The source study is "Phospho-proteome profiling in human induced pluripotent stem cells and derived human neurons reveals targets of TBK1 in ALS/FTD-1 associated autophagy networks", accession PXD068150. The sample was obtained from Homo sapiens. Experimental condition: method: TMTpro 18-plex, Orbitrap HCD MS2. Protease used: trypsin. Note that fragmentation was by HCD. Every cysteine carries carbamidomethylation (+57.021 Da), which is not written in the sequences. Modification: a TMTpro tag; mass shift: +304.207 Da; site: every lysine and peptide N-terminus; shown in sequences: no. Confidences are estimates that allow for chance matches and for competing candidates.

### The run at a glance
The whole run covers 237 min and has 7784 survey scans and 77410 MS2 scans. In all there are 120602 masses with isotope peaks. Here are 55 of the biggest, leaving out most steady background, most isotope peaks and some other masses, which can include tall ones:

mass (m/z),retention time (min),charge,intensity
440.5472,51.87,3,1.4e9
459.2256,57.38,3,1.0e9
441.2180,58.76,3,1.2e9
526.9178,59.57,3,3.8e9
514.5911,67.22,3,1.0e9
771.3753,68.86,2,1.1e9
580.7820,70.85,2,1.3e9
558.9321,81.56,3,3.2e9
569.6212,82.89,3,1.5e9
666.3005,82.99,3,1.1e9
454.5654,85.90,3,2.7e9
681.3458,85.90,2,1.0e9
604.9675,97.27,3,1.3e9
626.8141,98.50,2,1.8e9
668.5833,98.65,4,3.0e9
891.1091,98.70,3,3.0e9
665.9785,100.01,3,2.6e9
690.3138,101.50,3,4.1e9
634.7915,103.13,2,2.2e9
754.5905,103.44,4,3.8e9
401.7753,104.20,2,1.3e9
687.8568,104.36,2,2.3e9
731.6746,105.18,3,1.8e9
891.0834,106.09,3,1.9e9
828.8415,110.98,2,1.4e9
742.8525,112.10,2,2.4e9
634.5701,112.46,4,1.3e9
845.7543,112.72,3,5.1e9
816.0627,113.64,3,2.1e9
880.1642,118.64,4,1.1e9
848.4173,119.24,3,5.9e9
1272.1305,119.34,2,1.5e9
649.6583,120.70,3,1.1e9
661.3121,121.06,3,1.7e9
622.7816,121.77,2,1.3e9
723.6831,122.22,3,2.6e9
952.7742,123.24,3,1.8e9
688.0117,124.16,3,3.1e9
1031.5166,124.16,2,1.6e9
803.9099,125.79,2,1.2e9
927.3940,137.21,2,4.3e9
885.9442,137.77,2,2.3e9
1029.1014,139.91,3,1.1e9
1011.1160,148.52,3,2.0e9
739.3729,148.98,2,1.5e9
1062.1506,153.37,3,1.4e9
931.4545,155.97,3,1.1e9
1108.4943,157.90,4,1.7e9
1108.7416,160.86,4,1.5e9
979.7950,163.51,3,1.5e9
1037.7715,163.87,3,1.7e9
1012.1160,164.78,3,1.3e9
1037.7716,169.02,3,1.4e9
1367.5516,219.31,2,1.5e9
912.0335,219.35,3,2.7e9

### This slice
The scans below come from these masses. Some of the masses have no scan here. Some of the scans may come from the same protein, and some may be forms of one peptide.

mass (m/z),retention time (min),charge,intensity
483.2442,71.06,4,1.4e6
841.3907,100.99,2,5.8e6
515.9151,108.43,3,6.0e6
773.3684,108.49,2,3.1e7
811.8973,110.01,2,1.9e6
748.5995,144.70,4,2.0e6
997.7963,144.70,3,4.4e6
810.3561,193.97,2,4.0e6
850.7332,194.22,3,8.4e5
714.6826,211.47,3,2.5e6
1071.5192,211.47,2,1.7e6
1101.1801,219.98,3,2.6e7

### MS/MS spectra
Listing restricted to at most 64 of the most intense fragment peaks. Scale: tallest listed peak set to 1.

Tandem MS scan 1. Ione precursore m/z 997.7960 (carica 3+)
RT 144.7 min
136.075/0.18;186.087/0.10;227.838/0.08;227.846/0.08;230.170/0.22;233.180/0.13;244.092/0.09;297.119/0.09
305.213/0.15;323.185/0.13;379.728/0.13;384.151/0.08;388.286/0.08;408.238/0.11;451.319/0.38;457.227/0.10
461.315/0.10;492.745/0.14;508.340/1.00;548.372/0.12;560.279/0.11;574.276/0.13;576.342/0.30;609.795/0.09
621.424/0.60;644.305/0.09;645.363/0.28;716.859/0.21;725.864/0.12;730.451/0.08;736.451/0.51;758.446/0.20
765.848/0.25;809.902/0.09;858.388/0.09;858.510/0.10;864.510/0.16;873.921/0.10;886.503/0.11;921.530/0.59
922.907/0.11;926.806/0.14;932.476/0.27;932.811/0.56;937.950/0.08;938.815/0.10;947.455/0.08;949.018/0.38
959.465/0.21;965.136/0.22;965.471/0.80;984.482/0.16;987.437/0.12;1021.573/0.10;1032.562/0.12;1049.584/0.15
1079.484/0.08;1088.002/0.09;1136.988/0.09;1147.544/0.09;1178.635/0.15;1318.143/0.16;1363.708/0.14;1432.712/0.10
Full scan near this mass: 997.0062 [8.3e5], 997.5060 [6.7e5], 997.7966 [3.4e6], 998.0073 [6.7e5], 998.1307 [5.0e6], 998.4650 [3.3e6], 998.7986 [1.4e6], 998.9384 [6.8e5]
Potential peptides:
* RDS[Phospho]LGAYAS[Phospho]QDANEQGQDLGK (99%)
Assigned peaks:
* 451.319 = y1 +K
* 508.340 = y2 +G
* 621.424 = y3 +L
* 736.451 = y4 +D
* 864.510 = y5 +Q
* 921.530 = y6 +G
* 1049.584 = y7 +Q
* 1178.635 = y8 +E
* 1363.708 = y10 +AN
* 461.315 = b1 +R
* 576.342 = b2 +D
* 457.227 = b5^2 +S[Phospho]LG
* 984.482 = b6 +A
* 492.745 = b6^2
* 1147.544 = b7 +Y
* 574.276 = b7^2
* 609.795 = b8^2 +A
* 1032.562 = y7-NH3
* 645.363 = b3-H3PO4
* 323.185 = b3-H3PO4^2
* 758.446 = b4-H3PO4
* 379.728 = b4-H3PO4^2
* 408.238 = b5-H3PO4^2
* 886.503 = b6-H3PO4
* 644.305 = b9-H3PO4^2
* 765.848 = b11-H3PO4^2
* 858.388 = b13-H3PO4^2
* 1079.484 = b17-H3PO4^2
* 1136.988 = b18-H3PO4^2
* 965.136 = prec-H3PO4^3
* 186.087 = int. AN
* 244.092 = int. QD
* 136.075 = immonium Y
* 305.213 = intact tag

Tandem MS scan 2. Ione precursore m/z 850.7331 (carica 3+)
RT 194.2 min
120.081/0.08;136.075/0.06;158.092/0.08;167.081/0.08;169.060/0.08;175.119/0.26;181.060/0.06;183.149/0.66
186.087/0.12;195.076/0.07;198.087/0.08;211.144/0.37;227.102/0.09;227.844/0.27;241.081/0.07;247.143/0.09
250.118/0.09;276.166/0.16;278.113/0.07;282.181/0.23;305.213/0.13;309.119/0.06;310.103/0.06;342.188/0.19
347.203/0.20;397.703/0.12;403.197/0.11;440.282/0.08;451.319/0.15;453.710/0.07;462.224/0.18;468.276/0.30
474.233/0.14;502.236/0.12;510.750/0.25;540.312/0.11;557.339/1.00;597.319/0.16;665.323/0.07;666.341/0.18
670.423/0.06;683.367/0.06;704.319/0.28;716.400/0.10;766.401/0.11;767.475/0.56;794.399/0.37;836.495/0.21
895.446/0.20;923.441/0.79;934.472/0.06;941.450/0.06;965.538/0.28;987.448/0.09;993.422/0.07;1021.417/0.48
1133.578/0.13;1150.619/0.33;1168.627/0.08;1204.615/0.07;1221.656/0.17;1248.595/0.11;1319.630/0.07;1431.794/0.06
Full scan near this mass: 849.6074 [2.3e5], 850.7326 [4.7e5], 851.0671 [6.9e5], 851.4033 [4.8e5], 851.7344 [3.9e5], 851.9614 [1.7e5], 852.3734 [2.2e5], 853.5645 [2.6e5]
Potential peptides:
* YES[Phospho]QEPLAGQES[Phospho]PLPLATR (99%)
Assigned peaks:
* 175.119 = y1 +R
* 276.166 = y2 +T
* 347.203 = y3 +A
* 557.339 = y5 +PL
* 670.423 = y6 +L
* 767.475 = y7 +P
* 934.472 = y8 +S[Phospho]
* 1248.595 = y11 +GQE
* 1319.630 = y12 +A
* 468.276 = b1 +Y
* 597.319 = b2 +E
* 1021.417 = b5 +S[Phospho]QE
* 158.092 = y1-NH3
* 540.312 = y5-NH3
* 836.495 = y8-H3PO4
* 965.538 = y9-H3PO4
* 1150.619 = y11-H3PO4
* 1221.656 = y12-H3PO4
* 1431.794 = y14-H3PO4
* 716.400 = y14-H3PO4^2
* 666.341 = b3-H3PO4
* 794.399 = b4-H3PO4
* 923.441 = b5-H3PO4
* 1133.578 = b7-H3PO4
* 1204.615 = b8-H3PO4
* 440.282 = a1
* 993.422 = a5
* 183.149 = int. PL-CO
* 186.087 = int. GQ
* 211.144 = int. PL
* 227.102 = int. EP
* 282.181 = int. PLA
* 136.075 = immonium Y
* 305.213 = intact tag

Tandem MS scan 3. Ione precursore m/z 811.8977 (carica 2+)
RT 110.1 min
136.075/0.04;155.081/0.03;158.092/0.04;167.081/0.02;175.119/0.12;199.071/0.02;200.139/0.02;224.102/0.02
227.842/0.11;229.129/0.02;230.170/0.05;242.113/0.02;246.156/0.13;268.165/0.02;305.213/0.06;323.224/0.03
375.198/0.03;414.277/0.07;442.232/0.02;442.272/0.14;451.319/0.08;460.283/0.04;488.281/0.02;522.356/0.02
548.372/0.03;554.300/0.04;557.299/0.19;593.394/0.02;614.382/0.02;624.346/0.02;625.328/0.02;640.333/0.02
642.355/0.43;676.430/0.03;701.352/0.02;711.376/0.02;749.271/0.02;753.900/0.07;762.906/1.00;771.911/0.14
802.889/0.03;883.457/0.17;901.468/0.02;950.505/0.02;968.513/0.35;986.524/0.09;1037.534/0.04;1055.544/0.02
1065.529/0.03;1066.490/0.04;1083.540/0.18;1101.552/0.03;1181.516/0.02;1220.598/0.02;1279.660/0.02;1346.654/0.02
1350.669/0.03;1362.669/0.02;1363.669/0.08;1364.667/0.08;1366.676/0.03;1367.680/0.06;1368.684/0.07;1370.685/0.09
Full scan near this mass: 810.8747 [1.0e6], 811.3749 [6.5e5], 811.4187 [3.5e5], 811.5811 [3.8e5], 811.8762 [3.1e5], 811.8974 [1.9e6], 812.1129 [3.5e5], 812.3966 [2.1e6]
Potential peptides:
* HN[Deamidated]GS[Phospho]LSPGLEAR (80%)
Assigned peaks:
* 175.119 = y1 +R
* 246.156 = y2 +A
* 375.198 = y3 +E
* 488.281 = y4 +L
* 642.355 = y6 +PG
* 1066.490 = y10
* 1181.516 = y11 +N[Deamidated]
* 442.272 = b1 +H
* 557.299 = b2 +N[Deamidated]
* 158.092 = y1-NH3
* 229.129 = y2-NH3
* 624.346 = y6-H2O
* 625.328 = y6-NH3
* 711.376 = y7-H2O
* 968.513 = y10-H3PO4
* 1083.540 = y11-H3PO4
* 883.457 = b6-H3PO4
* 442.232 = b6-H3PO4^2
* 1037.534 = b8-H3PO4
* 1279.660 = b10-H3PO4
* 640.333 = b10-H3PO4^2
* 414.277 = a1
* 762.906 = prec-H3PO4^2
* 802.889 = prec-H2O^2
* 155.081 = int. PG
* 224.102 = int. SPG-H2O
* 242.113 = int. SPG
* 268.165 = int. PGL
* 305.213 = intact tag

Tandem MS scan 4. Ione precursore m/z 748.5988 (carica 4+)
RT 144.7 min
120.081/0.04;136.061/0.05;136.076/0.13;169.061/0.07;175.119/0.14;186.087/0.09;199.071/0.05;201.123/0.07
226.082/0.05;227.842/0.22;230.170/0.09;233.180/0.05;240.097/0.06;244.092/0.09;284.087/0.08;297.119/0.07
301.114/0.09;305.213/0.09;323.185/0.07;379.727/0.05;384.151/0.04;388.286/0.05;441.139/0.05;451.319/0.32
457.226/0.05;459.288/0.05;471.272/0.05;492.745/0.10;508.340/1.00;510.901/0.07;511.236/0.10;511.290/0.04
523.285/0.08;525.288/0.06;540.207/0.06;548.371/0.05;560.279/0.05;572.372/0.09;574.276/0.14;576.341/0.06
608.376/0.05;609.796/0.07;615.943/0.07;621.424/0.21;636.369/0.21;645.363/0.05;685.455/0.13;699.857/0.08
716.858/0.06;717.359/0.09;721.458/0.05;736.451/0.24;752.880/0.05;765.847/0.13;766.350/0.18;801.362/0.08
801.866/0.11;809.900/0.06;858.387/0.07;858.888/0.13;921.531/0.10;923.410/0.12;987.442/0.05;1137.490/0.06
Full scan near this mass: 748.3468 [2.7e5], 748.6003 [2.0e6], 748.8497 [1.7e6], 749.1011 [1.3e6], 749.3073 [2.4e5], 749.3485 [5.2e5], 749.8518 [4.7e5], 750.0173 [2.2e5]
Same neutral mass as scan 1, at another charge and at about the same time. Shared peaks include that scan's b6^2, b7^2, b8^2, y1, y2, y3, y4 and y6.
Potential peptides:
* RDS[Phospho]LGAYAS[Phospho]QDANEQGQDLGK (99%)
Assigned peaks:
* 451.319 = y1 +K
* 508.340 = y2 +G
* 621.424 = y3 +L
* 736.451 = y4 +D
* 921.531 = y6 +GQ
* 576.341 = b2 +RD
* 457.226 = b5^2 +S[Phospho]LG
* 492.745 = b6^2 +A
* 574.276 = b7^2 +Y
* 609.796 = b8^2 +A
* 645.363 = b3-H3PO4
* 323.185 = b3-H3PO4^2
* 379.727 = b4-H3PO4^2
* 525.288 = b7-H3PO4^2
* 765.847 = b11-H3PO4^2
* 801.362 = b12-H3PO4^2
* 858.387 = b13-H3PO4^2
* 186.087 = int. AN
* 244.092 = int. QD
* 301.114 = int. DAN
* 136.076 = immonium Y
* 305.213 = intact tag
* 766.350 = b11-H3PO4^2+i
* 801.866 = b12-H3PO4^2+i
* 858.888 = b13-H3PO4^2+i

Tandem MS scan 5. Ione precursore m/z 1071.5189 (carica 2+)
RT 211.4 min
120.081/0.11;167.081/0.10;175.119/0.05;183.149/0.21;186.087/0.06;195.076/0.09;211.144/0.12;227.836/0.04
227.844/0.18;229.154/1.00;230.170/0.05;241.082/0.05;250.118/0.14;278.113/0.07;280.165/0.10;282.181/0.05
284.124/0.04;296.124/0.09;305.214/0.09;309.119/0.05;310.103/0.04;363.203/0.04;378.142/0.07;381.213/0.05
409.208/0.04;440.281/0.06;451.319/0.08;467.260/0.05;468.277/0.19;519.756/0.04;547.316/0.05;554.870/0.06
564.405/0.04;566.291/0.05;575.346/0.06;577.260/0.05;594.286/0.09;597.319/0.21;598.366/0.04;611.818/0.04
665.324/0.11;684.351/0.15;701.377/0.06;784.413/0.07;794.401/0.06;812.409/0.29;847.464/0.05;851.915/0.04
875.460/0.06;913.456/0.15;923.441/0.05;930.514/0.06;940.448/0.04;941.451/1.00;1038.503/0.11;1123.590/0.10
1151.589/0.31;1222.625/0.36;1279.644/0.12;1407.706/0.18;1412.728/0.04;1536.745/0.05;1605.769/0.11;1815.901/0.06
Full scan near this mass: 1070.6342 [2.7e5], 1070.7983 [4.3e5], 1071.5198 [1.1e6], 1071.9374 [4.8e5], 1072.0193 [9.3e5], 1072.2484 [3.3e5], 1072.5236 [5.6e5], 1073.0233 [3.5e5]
Potential peptides:
* YESQEPLAGQES[Phospho]PLPL (99%)
Assigned peaks:
* 229.154 = y2 +PL
* 468.277 = b1 +Y
* 597.319 = b2 +E
* 684.351 = b3 +S
* 812.409 = b4 +Q
* 941.451 = b5 +E
* 1038.503 = b6 +P
* 1151.589 = b7 +L
* 1222.625 = b8 +A
* 1279.644 = b9 +G
* 1407.706 = b10 +Q
* 1536.745 = b11 +E
* 211.144 = y2-H2O
* 794.401 = b4-H2O
* 923.441 = b5-H2O
* 1605.769 = b12-H3PO4
* 1815.901 = b14-H3PO4
* 440.281 = a1
* 784.413 = a4
* 913.456 = a5
* 1123.590 = a7
* 186.087 = int. GQ
* 282.181 = int. PLA
* 378.142 = int. S[Phospho]PL
* 467.260 = int. PLAGQ
* 305.214 = intact tag

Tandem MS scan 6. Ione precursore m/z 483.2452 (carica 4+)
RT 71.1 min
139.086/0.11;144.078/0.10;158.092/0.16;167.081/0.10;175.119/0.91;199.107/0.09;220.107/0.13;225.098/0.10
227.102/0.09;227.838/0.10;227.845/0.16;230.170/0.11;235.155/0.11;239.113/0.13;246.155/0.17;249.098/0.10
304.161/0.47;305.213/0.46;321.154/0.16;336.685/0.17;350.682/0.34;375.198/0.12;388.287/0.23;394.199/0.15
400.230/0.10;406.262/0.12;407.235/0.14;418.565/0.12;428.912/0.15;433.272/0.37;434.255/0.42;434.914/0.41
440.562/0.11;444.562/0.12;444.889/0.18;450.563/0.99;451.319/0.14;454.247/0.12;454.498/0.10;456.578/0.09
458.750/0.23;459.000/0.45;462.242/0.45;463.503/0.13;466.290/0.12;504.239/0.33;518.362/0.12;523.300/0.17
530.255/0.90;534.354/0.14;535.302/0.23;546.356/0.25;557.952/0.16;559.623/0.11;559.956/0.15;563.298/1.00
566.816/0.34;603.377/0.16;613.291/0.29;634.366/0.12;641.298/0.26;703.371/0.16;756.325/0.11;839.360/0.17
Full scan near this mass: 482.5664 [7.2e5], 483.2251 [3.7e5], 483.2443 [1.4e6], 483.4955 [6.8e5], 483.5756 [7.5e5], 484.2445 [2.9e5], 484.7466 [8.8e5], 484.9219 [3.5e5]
Potential peptides:
* EEHSKT[Phospho]PEER (99%)
Assigned peaks:
* 175.119 = y1 +R
* 304.161 = y2 +E
* 530.255 = y4 +PE
* 434.255 = b1 +E
* 563.298 = b2 +E
* 350.682 = b3^2 +H
* 394.199 = b4^2 +S
* 407.235 = b5^3 +K
* 158.092 = y1-NH3
* 613.291 = y5-H3PO4
* 523.300 = y6-H3PO4^2
* 566.816 = y7-H3PO4^2
* 406.262 = a1
* 535.302 = a2
* 458.750 = prec-H3PO4^4
* 305.213 = intact tag
* 459.000 = prec-H3PO4^4+i

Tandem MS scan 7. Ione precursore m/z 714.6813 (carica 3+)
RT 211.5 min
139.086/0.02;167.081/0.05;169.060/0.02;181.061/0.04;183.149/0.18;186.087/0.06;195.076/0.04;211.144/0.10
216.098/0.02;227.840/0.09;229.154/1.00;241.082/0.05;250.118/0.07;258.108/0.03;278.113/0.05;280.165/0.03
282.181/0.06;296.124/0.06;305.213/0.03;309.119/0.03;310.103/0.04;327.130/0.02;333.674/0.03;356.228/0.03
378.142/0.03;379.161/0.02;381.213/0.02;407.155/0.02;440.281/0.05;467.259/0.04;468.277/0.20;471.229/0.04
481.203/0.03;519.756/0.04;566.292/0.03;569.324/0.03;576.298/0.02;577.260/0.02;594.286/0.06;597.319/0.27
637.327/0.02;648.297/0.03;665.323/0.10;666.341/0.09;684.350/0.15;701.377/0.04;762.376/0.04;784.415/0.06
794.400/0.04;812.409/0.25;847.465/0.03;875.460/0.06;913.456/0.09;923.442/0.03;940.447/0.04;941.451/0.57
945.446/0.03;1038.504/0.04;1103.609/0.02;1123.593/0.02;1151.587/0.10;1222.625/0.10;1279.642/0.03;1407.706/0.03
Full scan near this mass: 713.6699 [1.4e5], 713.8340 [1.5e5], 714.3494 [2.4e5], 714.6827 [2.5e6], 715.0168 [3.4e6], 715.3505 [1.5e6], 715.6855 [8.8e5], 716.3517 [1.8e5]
The same neutral mass as scan 5, in a different charge state and at about the same time. Recurring here: that scan's b4, b5, b6, b7, b8, b9, b10 and y2.
Potential peptides:
* YESQEPLAGQES[Phospho]PLPL (99%)
Assigned peaks:
* 229.154 = y2 +PL
* 468.277 = b1 +Y
* 597.319 = b2 +E
* 684.350 = b3 +S
* 812.409 = b4 +Q
* 941.451 = b5 +E
* 1038.504 = b6 +P
* 1151.587 = b7 +L
* 1222.625 = b8 +A
* 1279.642 = b9 +G
* 1407.706 = b10 +Q
* 211.144 = y2-H2O
* 1103.609 = y11-H3PO4
* 666.341 = b3-H2O
* 794.400 = b4-H2O
* 923.442 = b5-H2O
* 440.281 = a1
* 569.324 = a2
* 784.415 = a4
* 913.456 = a5
* 1123.593 = a7
* 186.087 = int. GQ
* 216.098 = int. SQ
* 258.108 = int. QE
* 282.181 = int. PLA
* 378.142 = int. S[Phospho]PL
* 467.259 = int. PLAGQ
* 305.213 = intact tag

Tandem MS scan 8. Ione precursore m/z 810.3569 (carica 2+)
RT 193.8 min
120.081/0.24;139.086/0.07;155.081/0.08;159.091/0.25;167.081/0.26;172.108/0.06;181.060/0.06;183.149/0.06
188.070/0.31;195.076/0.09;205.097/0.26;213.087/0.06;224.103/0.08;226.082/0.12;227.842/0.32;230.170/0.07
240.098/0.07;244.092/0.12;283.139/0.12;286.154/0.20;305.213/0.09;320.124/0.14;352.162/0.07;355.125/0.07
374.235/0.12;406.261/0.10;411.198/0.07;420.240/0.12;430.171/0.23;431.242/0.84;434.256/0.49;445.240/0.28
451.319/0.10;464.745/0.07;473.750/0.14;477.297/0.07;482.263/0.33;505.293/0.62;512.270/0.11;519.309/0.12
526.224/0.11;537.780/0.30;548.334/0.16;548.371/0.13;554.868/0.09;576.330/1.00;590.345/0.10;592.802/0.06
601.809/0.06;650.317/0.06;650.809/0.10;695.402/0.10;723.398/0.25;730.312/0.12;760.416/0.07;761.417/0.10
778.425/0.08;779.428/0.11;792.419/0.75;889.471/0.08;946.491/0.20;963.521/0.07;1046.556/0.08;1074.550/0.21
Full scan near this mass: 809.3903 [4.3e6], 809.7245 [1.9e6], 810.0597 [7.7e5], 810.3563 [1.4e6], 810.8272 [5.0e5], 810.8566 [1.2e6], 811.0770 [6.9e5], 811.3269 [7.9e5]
Potential peptides:
* EAAFS[Phospho]PGQQDW (99%)
Assigned peaks:
* 205.097 = y1 +W
* 320.124 = y2 +D
* 730.312 = y6
* 434.256 = b1 +E
* 505.293 = b2 +A
* 576.330 = b3 +A
* 723.398 = b4 +F
* 430.171 = y3-H2O
* 792.419 = b5-H3PO4
* 889.471 = b6-H3PO4
* 946.491 = b7-H3PO4
* 1074.550 = b8-H3PO4
* 406.261 = a1
* 477.297 = a2
* 548.334 = a3
* 695.402 = a4
* 155.081 = int. PG
* 244.092 = int. QD
* 283.139 = int. PGQ
* 411.198 = int. PGQQ
* 526.224 = int. PGQQD
* 120.081 = immonium F
* 159.091 = immonium W
* 305.213 = intact tag

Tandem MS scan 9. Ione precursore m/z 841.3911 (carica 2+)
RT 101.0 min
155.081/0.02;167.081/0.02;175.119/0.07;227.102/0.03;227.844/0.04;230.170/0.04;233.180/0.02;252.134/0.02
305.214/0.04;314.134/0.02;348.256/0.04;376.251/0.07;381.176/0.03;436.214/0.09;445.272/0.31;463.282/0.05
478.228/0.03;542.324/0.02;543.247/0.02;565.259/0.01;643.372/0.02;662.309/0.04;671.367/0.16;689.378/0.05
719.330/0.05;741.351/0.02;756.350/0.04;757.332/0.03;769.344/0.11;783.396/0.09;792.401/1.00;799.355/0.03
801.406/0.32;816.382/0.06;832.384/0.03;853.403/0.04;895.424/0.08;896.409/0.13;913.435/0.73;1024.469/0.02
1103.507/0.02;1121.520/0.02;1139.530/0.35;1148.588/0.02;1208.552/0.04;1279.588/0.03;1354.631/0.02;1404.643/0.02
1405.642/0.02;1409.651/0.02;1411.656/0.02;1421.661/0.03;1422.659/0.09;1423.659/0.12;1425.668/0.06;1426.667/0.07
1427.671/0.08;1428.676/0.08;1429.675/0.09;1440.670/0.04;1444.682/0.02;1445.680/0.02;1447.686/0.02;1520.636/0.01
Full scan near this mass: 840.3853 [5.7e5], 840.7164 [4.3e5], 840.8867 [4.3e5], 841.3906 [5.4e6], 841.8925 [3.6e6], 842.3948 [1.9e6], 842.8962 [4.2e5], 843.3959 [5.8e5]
Potential peptides:
* AS[Phospho]PEPPGPESSSR (99%)
Assigned peaks:
* 175.119 = y1 +R
* 436.214 = y4 +SSS
* 565.259 = y5 +E
* 662.309 = y6 +P
* 719.330 = y7 +G
* 816.382 = y8 +P
* 913.435 = y9 +P
* 1139.530 = y11 +PE
* 376.251 = b1 +A
* 543.247 = b2 +S[Phospho]
* 769.344 = b4 +PE
* 799.355 = y8-NH3
* 895.424 = y9-H2O
* 896.409 = y9-NH3
* 1024.469 = y10-H2O
* 1121.520 = y11-H2O
* 1208.552 = y12-H3PO4
* 445.272 = b2-H3PO4
* 542.324 = b3-H3PO4
* 671.367 = b4-H3PO4
* 1148.588 = b9-H3PO4
* 348.256 = a1
* 741.351 = a4
* 792.401 = prec-H3PO4^2
* 832.384 = prec-H2O^2
* 155.081 = int. PG
* 227.102 = int. PE
* 252.134 = int. PPG
* 314.134 = int. PES
* 381.176 = int. EPPG
* 478.228 = int. PEPPG
* 305.214 = intact tag

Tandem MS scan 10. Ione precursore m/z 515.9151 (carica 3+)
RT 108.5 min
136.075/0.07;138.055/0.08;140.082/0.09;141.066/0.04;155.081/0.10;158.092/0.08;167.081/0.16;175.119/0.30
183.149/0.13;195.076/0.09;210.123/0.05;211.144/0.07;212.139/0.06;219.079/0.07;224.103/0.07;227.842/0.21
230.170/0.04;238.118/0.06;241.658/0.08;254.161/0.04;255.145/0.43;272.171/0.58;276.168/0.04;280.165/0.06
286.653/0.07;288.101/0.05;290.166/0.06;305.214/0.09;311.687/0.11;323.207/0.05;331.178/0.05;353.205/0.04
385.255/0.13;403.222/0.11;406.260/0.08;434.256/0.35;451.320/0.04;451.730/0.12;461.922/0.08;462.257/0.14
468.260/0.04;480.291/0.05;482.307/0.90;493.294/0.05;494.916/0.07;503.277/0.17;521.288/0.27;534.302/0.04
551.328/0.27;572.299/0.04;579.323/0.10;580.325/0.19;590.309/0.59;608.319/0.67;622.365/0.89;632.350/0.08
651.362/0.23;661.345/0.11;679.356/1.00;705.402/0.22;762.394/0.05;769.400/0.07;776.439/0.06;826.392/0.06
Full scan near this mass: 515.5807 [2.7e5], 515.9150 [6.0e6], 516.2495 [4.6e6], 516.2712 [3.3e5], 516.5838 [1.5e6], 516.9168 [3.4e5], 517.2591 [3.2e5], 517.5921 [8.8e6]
Potential peptides:
* ESSAM[Oxidation]AS[Phospho]PLPR (99%)
Assigned peaks:
* 175.119 = y1 +R
* 272.171 = y2 +P
* 385.255 = y3 +L
* 482.307 = y4 +P
* 241.658 = y4^2
* 434.256 = b1 +E
* 521.288 = b2 +S
* 608.319 = b3 +S
* 679.356 = b4 +A
* 826.392 = b5 +M[Oxidation]
* 158.092 = y1-NH3
* 254.161 = y2-H2O
* 255.145 = y2-NH3
* 551.328 = y5-H3PO4
* 276.168 = y5-H3PO4^2
* 622.365 = y6-H3PO4
* 311.687 = y6-H3PO4^2
* 769.400 = y7-H3PO4
* 503.277 = b2-H2O
* 590.309 = b3-H2O
* 661.345 = b4-H2O
* 762.394 = b5-CH4SO
* 406.260 = a1
* 493.294 = a2
* 580.325 = a3
* 651.362 = a4
* 183.149 = int. PL-CO
* 211.144 = int. PL
* 219.079 = int. AM[Oxidation]
* 305.214 = intact tag

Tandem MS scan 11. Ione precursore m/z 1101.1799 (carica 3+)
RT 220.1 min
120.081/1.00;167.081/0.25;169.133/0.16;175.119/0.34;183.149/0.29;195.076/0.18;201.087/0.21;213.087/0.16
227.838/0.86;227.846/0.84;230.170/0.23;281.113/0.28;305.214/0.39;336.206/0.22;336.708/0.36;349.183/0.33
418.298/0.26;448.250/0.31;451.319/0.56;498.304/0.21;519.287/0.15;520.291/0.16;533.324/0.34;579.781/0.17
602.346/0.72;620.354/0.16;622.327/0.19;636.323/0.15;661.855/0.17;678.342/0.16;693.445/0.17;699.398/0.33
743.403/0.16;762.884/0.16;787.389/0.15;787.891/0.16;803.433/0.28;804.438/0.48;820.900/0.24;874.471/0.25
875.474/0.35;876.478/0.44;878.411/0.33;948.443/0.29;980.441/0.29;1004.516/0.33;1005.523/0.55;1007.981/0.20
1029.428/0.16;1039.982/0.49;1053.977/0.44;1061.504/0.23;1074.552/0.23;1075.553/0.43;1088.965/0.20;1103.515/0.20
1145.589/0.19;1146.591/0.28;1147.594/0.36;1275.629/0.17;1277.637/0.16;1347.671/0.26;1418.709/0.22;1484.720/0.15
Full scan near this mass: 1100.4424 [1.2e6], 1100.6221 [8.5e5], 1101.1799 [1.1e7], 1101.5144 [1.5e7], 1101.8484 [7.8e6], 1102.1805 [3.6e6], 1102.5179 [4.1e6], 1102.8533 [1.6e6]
Potential peptides:
* LDS[Phospho]PPPS[Phospho]PITEASEAAEAAEAGNLAVSSR (50%)
* LDSPPPS[Phospho]PITEAS[Phospho]EAAEAAEAGNLAVSSR (25%)
* LDSPPPS[Phospho]PIT[Phospho]EASEAAEAAEAGNLAVSSR (10%)
Assigned peaks, assuming the first:
* 175.119 = y1 +R
* 349.183 = y3 +SS
* 448.250 = y4 +V
* 519.287 = y5 +A
* 803.433 = y8 +GNL
* 874.471 = y9 +A
* 1074.552 = y11 +AE
* 1145.589 = y12 +A
* 418.298 = b1 +L
* 533.324 = b2 +D
* 602.346 = b3-H3PO4
* 699.398 = b4-H3PO4
* 305.214 = intact tag

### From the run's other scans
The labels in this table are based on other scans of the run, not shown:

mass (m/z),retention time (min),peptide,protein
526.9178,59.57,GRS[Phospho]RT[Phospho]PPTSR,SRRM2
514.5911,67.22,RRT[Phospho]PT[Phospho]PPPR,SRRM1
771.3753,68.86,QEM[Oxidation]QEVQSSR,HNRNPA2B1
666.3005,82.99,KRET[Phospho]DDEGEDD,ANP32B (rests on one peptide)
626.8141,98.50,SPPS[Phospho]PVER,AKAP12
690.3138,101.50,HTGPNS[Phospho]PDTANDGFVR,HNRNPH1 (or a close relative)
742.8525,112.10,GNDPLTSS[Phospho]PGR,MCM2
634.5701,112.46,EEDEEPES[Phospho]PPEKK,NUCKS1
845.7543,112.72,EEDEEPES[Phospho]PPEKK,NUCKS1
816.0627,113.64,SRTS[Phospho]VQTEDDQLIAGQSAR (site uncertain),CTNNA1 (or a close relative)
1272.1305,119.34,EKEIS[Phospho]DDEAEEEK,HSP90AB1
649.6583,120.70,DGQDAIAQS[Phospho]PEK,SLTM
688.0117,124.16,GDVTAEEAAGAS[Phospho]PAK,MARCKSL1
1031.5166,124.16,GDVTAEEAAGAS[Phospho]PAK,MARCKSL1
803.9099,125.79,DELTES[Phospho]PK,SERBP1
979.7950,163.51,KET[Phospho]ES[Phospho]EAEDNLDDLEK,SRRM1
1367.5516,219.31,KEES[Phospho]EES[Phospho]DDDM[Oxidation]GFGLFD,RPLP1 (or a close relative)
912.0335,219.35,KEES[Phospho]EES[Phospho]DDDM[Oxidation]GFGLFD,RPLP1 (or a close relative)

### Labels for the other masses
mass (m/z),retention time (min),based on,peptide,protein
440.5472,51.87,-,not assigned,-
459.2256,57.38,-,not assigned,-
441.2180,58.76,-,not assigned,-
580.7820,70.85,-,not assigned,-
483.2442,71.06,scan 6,EEHSKT[Phospho]PEER,TNKS1BP1
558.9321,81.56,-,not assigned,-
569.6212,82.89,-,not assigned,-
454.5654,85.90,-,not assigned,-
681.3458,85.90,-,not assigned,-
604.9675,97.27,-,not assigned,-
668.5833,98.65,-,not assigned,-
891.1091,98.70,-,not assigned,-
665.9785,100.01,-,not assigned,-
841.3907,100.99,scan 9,AS[Phospho]PEPPGPESSSR,TNKS1BP1
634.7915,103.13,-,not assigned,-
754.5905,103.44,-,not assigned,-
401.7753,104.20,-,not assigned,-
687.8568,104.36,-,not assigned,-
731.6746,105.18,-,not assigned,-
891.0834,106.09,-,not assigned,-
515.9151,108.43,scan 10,ESSAM[Oxidation]AS[Phospho]PLPR,TNKS1BP1
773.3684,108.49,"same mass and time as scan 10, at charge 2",ESSAM[Oxidation]AS[Phospho]PLPR,TNKS1BP1
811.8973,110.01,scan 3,HN[Deamidated]GS[Phospho]LSPGLEAR (uncertain),"TNKS1BP1, if the peptide is right"
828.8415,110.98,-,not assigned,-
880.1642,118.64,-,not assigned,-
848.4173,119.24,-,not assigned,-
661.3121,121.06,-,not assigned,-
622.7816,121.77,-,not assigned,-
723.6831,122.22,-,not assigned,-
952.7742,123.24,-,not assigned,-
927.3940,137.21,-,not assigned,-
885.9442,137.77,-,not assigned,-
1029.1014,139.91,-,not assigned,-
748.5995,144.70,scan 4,RDS[Phospho]LGAYAS[Phospho]QDANEQGQDLGK,TNKS1BP1
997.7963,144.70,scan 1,RDS[Phospho]LGAYAS[Phospho]QDANEQGQDLGK,TNKS1BP1
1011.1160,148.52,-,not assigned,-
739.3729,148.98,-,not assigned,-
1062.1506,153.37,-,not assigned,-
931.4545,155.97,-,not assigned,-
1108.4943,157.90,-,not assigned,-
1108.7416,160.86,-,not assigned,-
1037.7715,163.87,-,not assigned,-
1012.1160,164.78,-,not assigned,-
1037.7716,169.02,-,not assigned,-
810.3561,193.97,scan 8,EAAFS[Phospho]PGQQDW,TNKS1BP1
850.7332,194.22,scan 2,YES[Phospho]QEPLAGQES[Phospho]PLPLATR,TNKS1BP1
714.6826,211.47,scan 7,YESQEPLAGQES[Phospho]PLPL,TNKS1BP1
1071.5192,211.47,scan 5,YESQEPLAGQES[Phospho]PLPL,TNKS1BP1
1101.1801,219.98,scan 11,LDS[Phospho]PPPS[Phospho]PITEASEAAEAAEAGNLAVSSR (site uncertain),TNKS1BP1

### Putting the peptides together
- Scans 1, 2, 4, 5, 6, 7, 8, 9, 10 and 11: 8 peptides of 182 kDa tankyrase-1-binding protein (TNKS1BP1, Q9C0C2). These scans cover residues 8-18, 234-243, 492-520, 590-608, 671-683, 891-911 and 1099-1109 of its 1729 residues. Scan 3 may belong here too.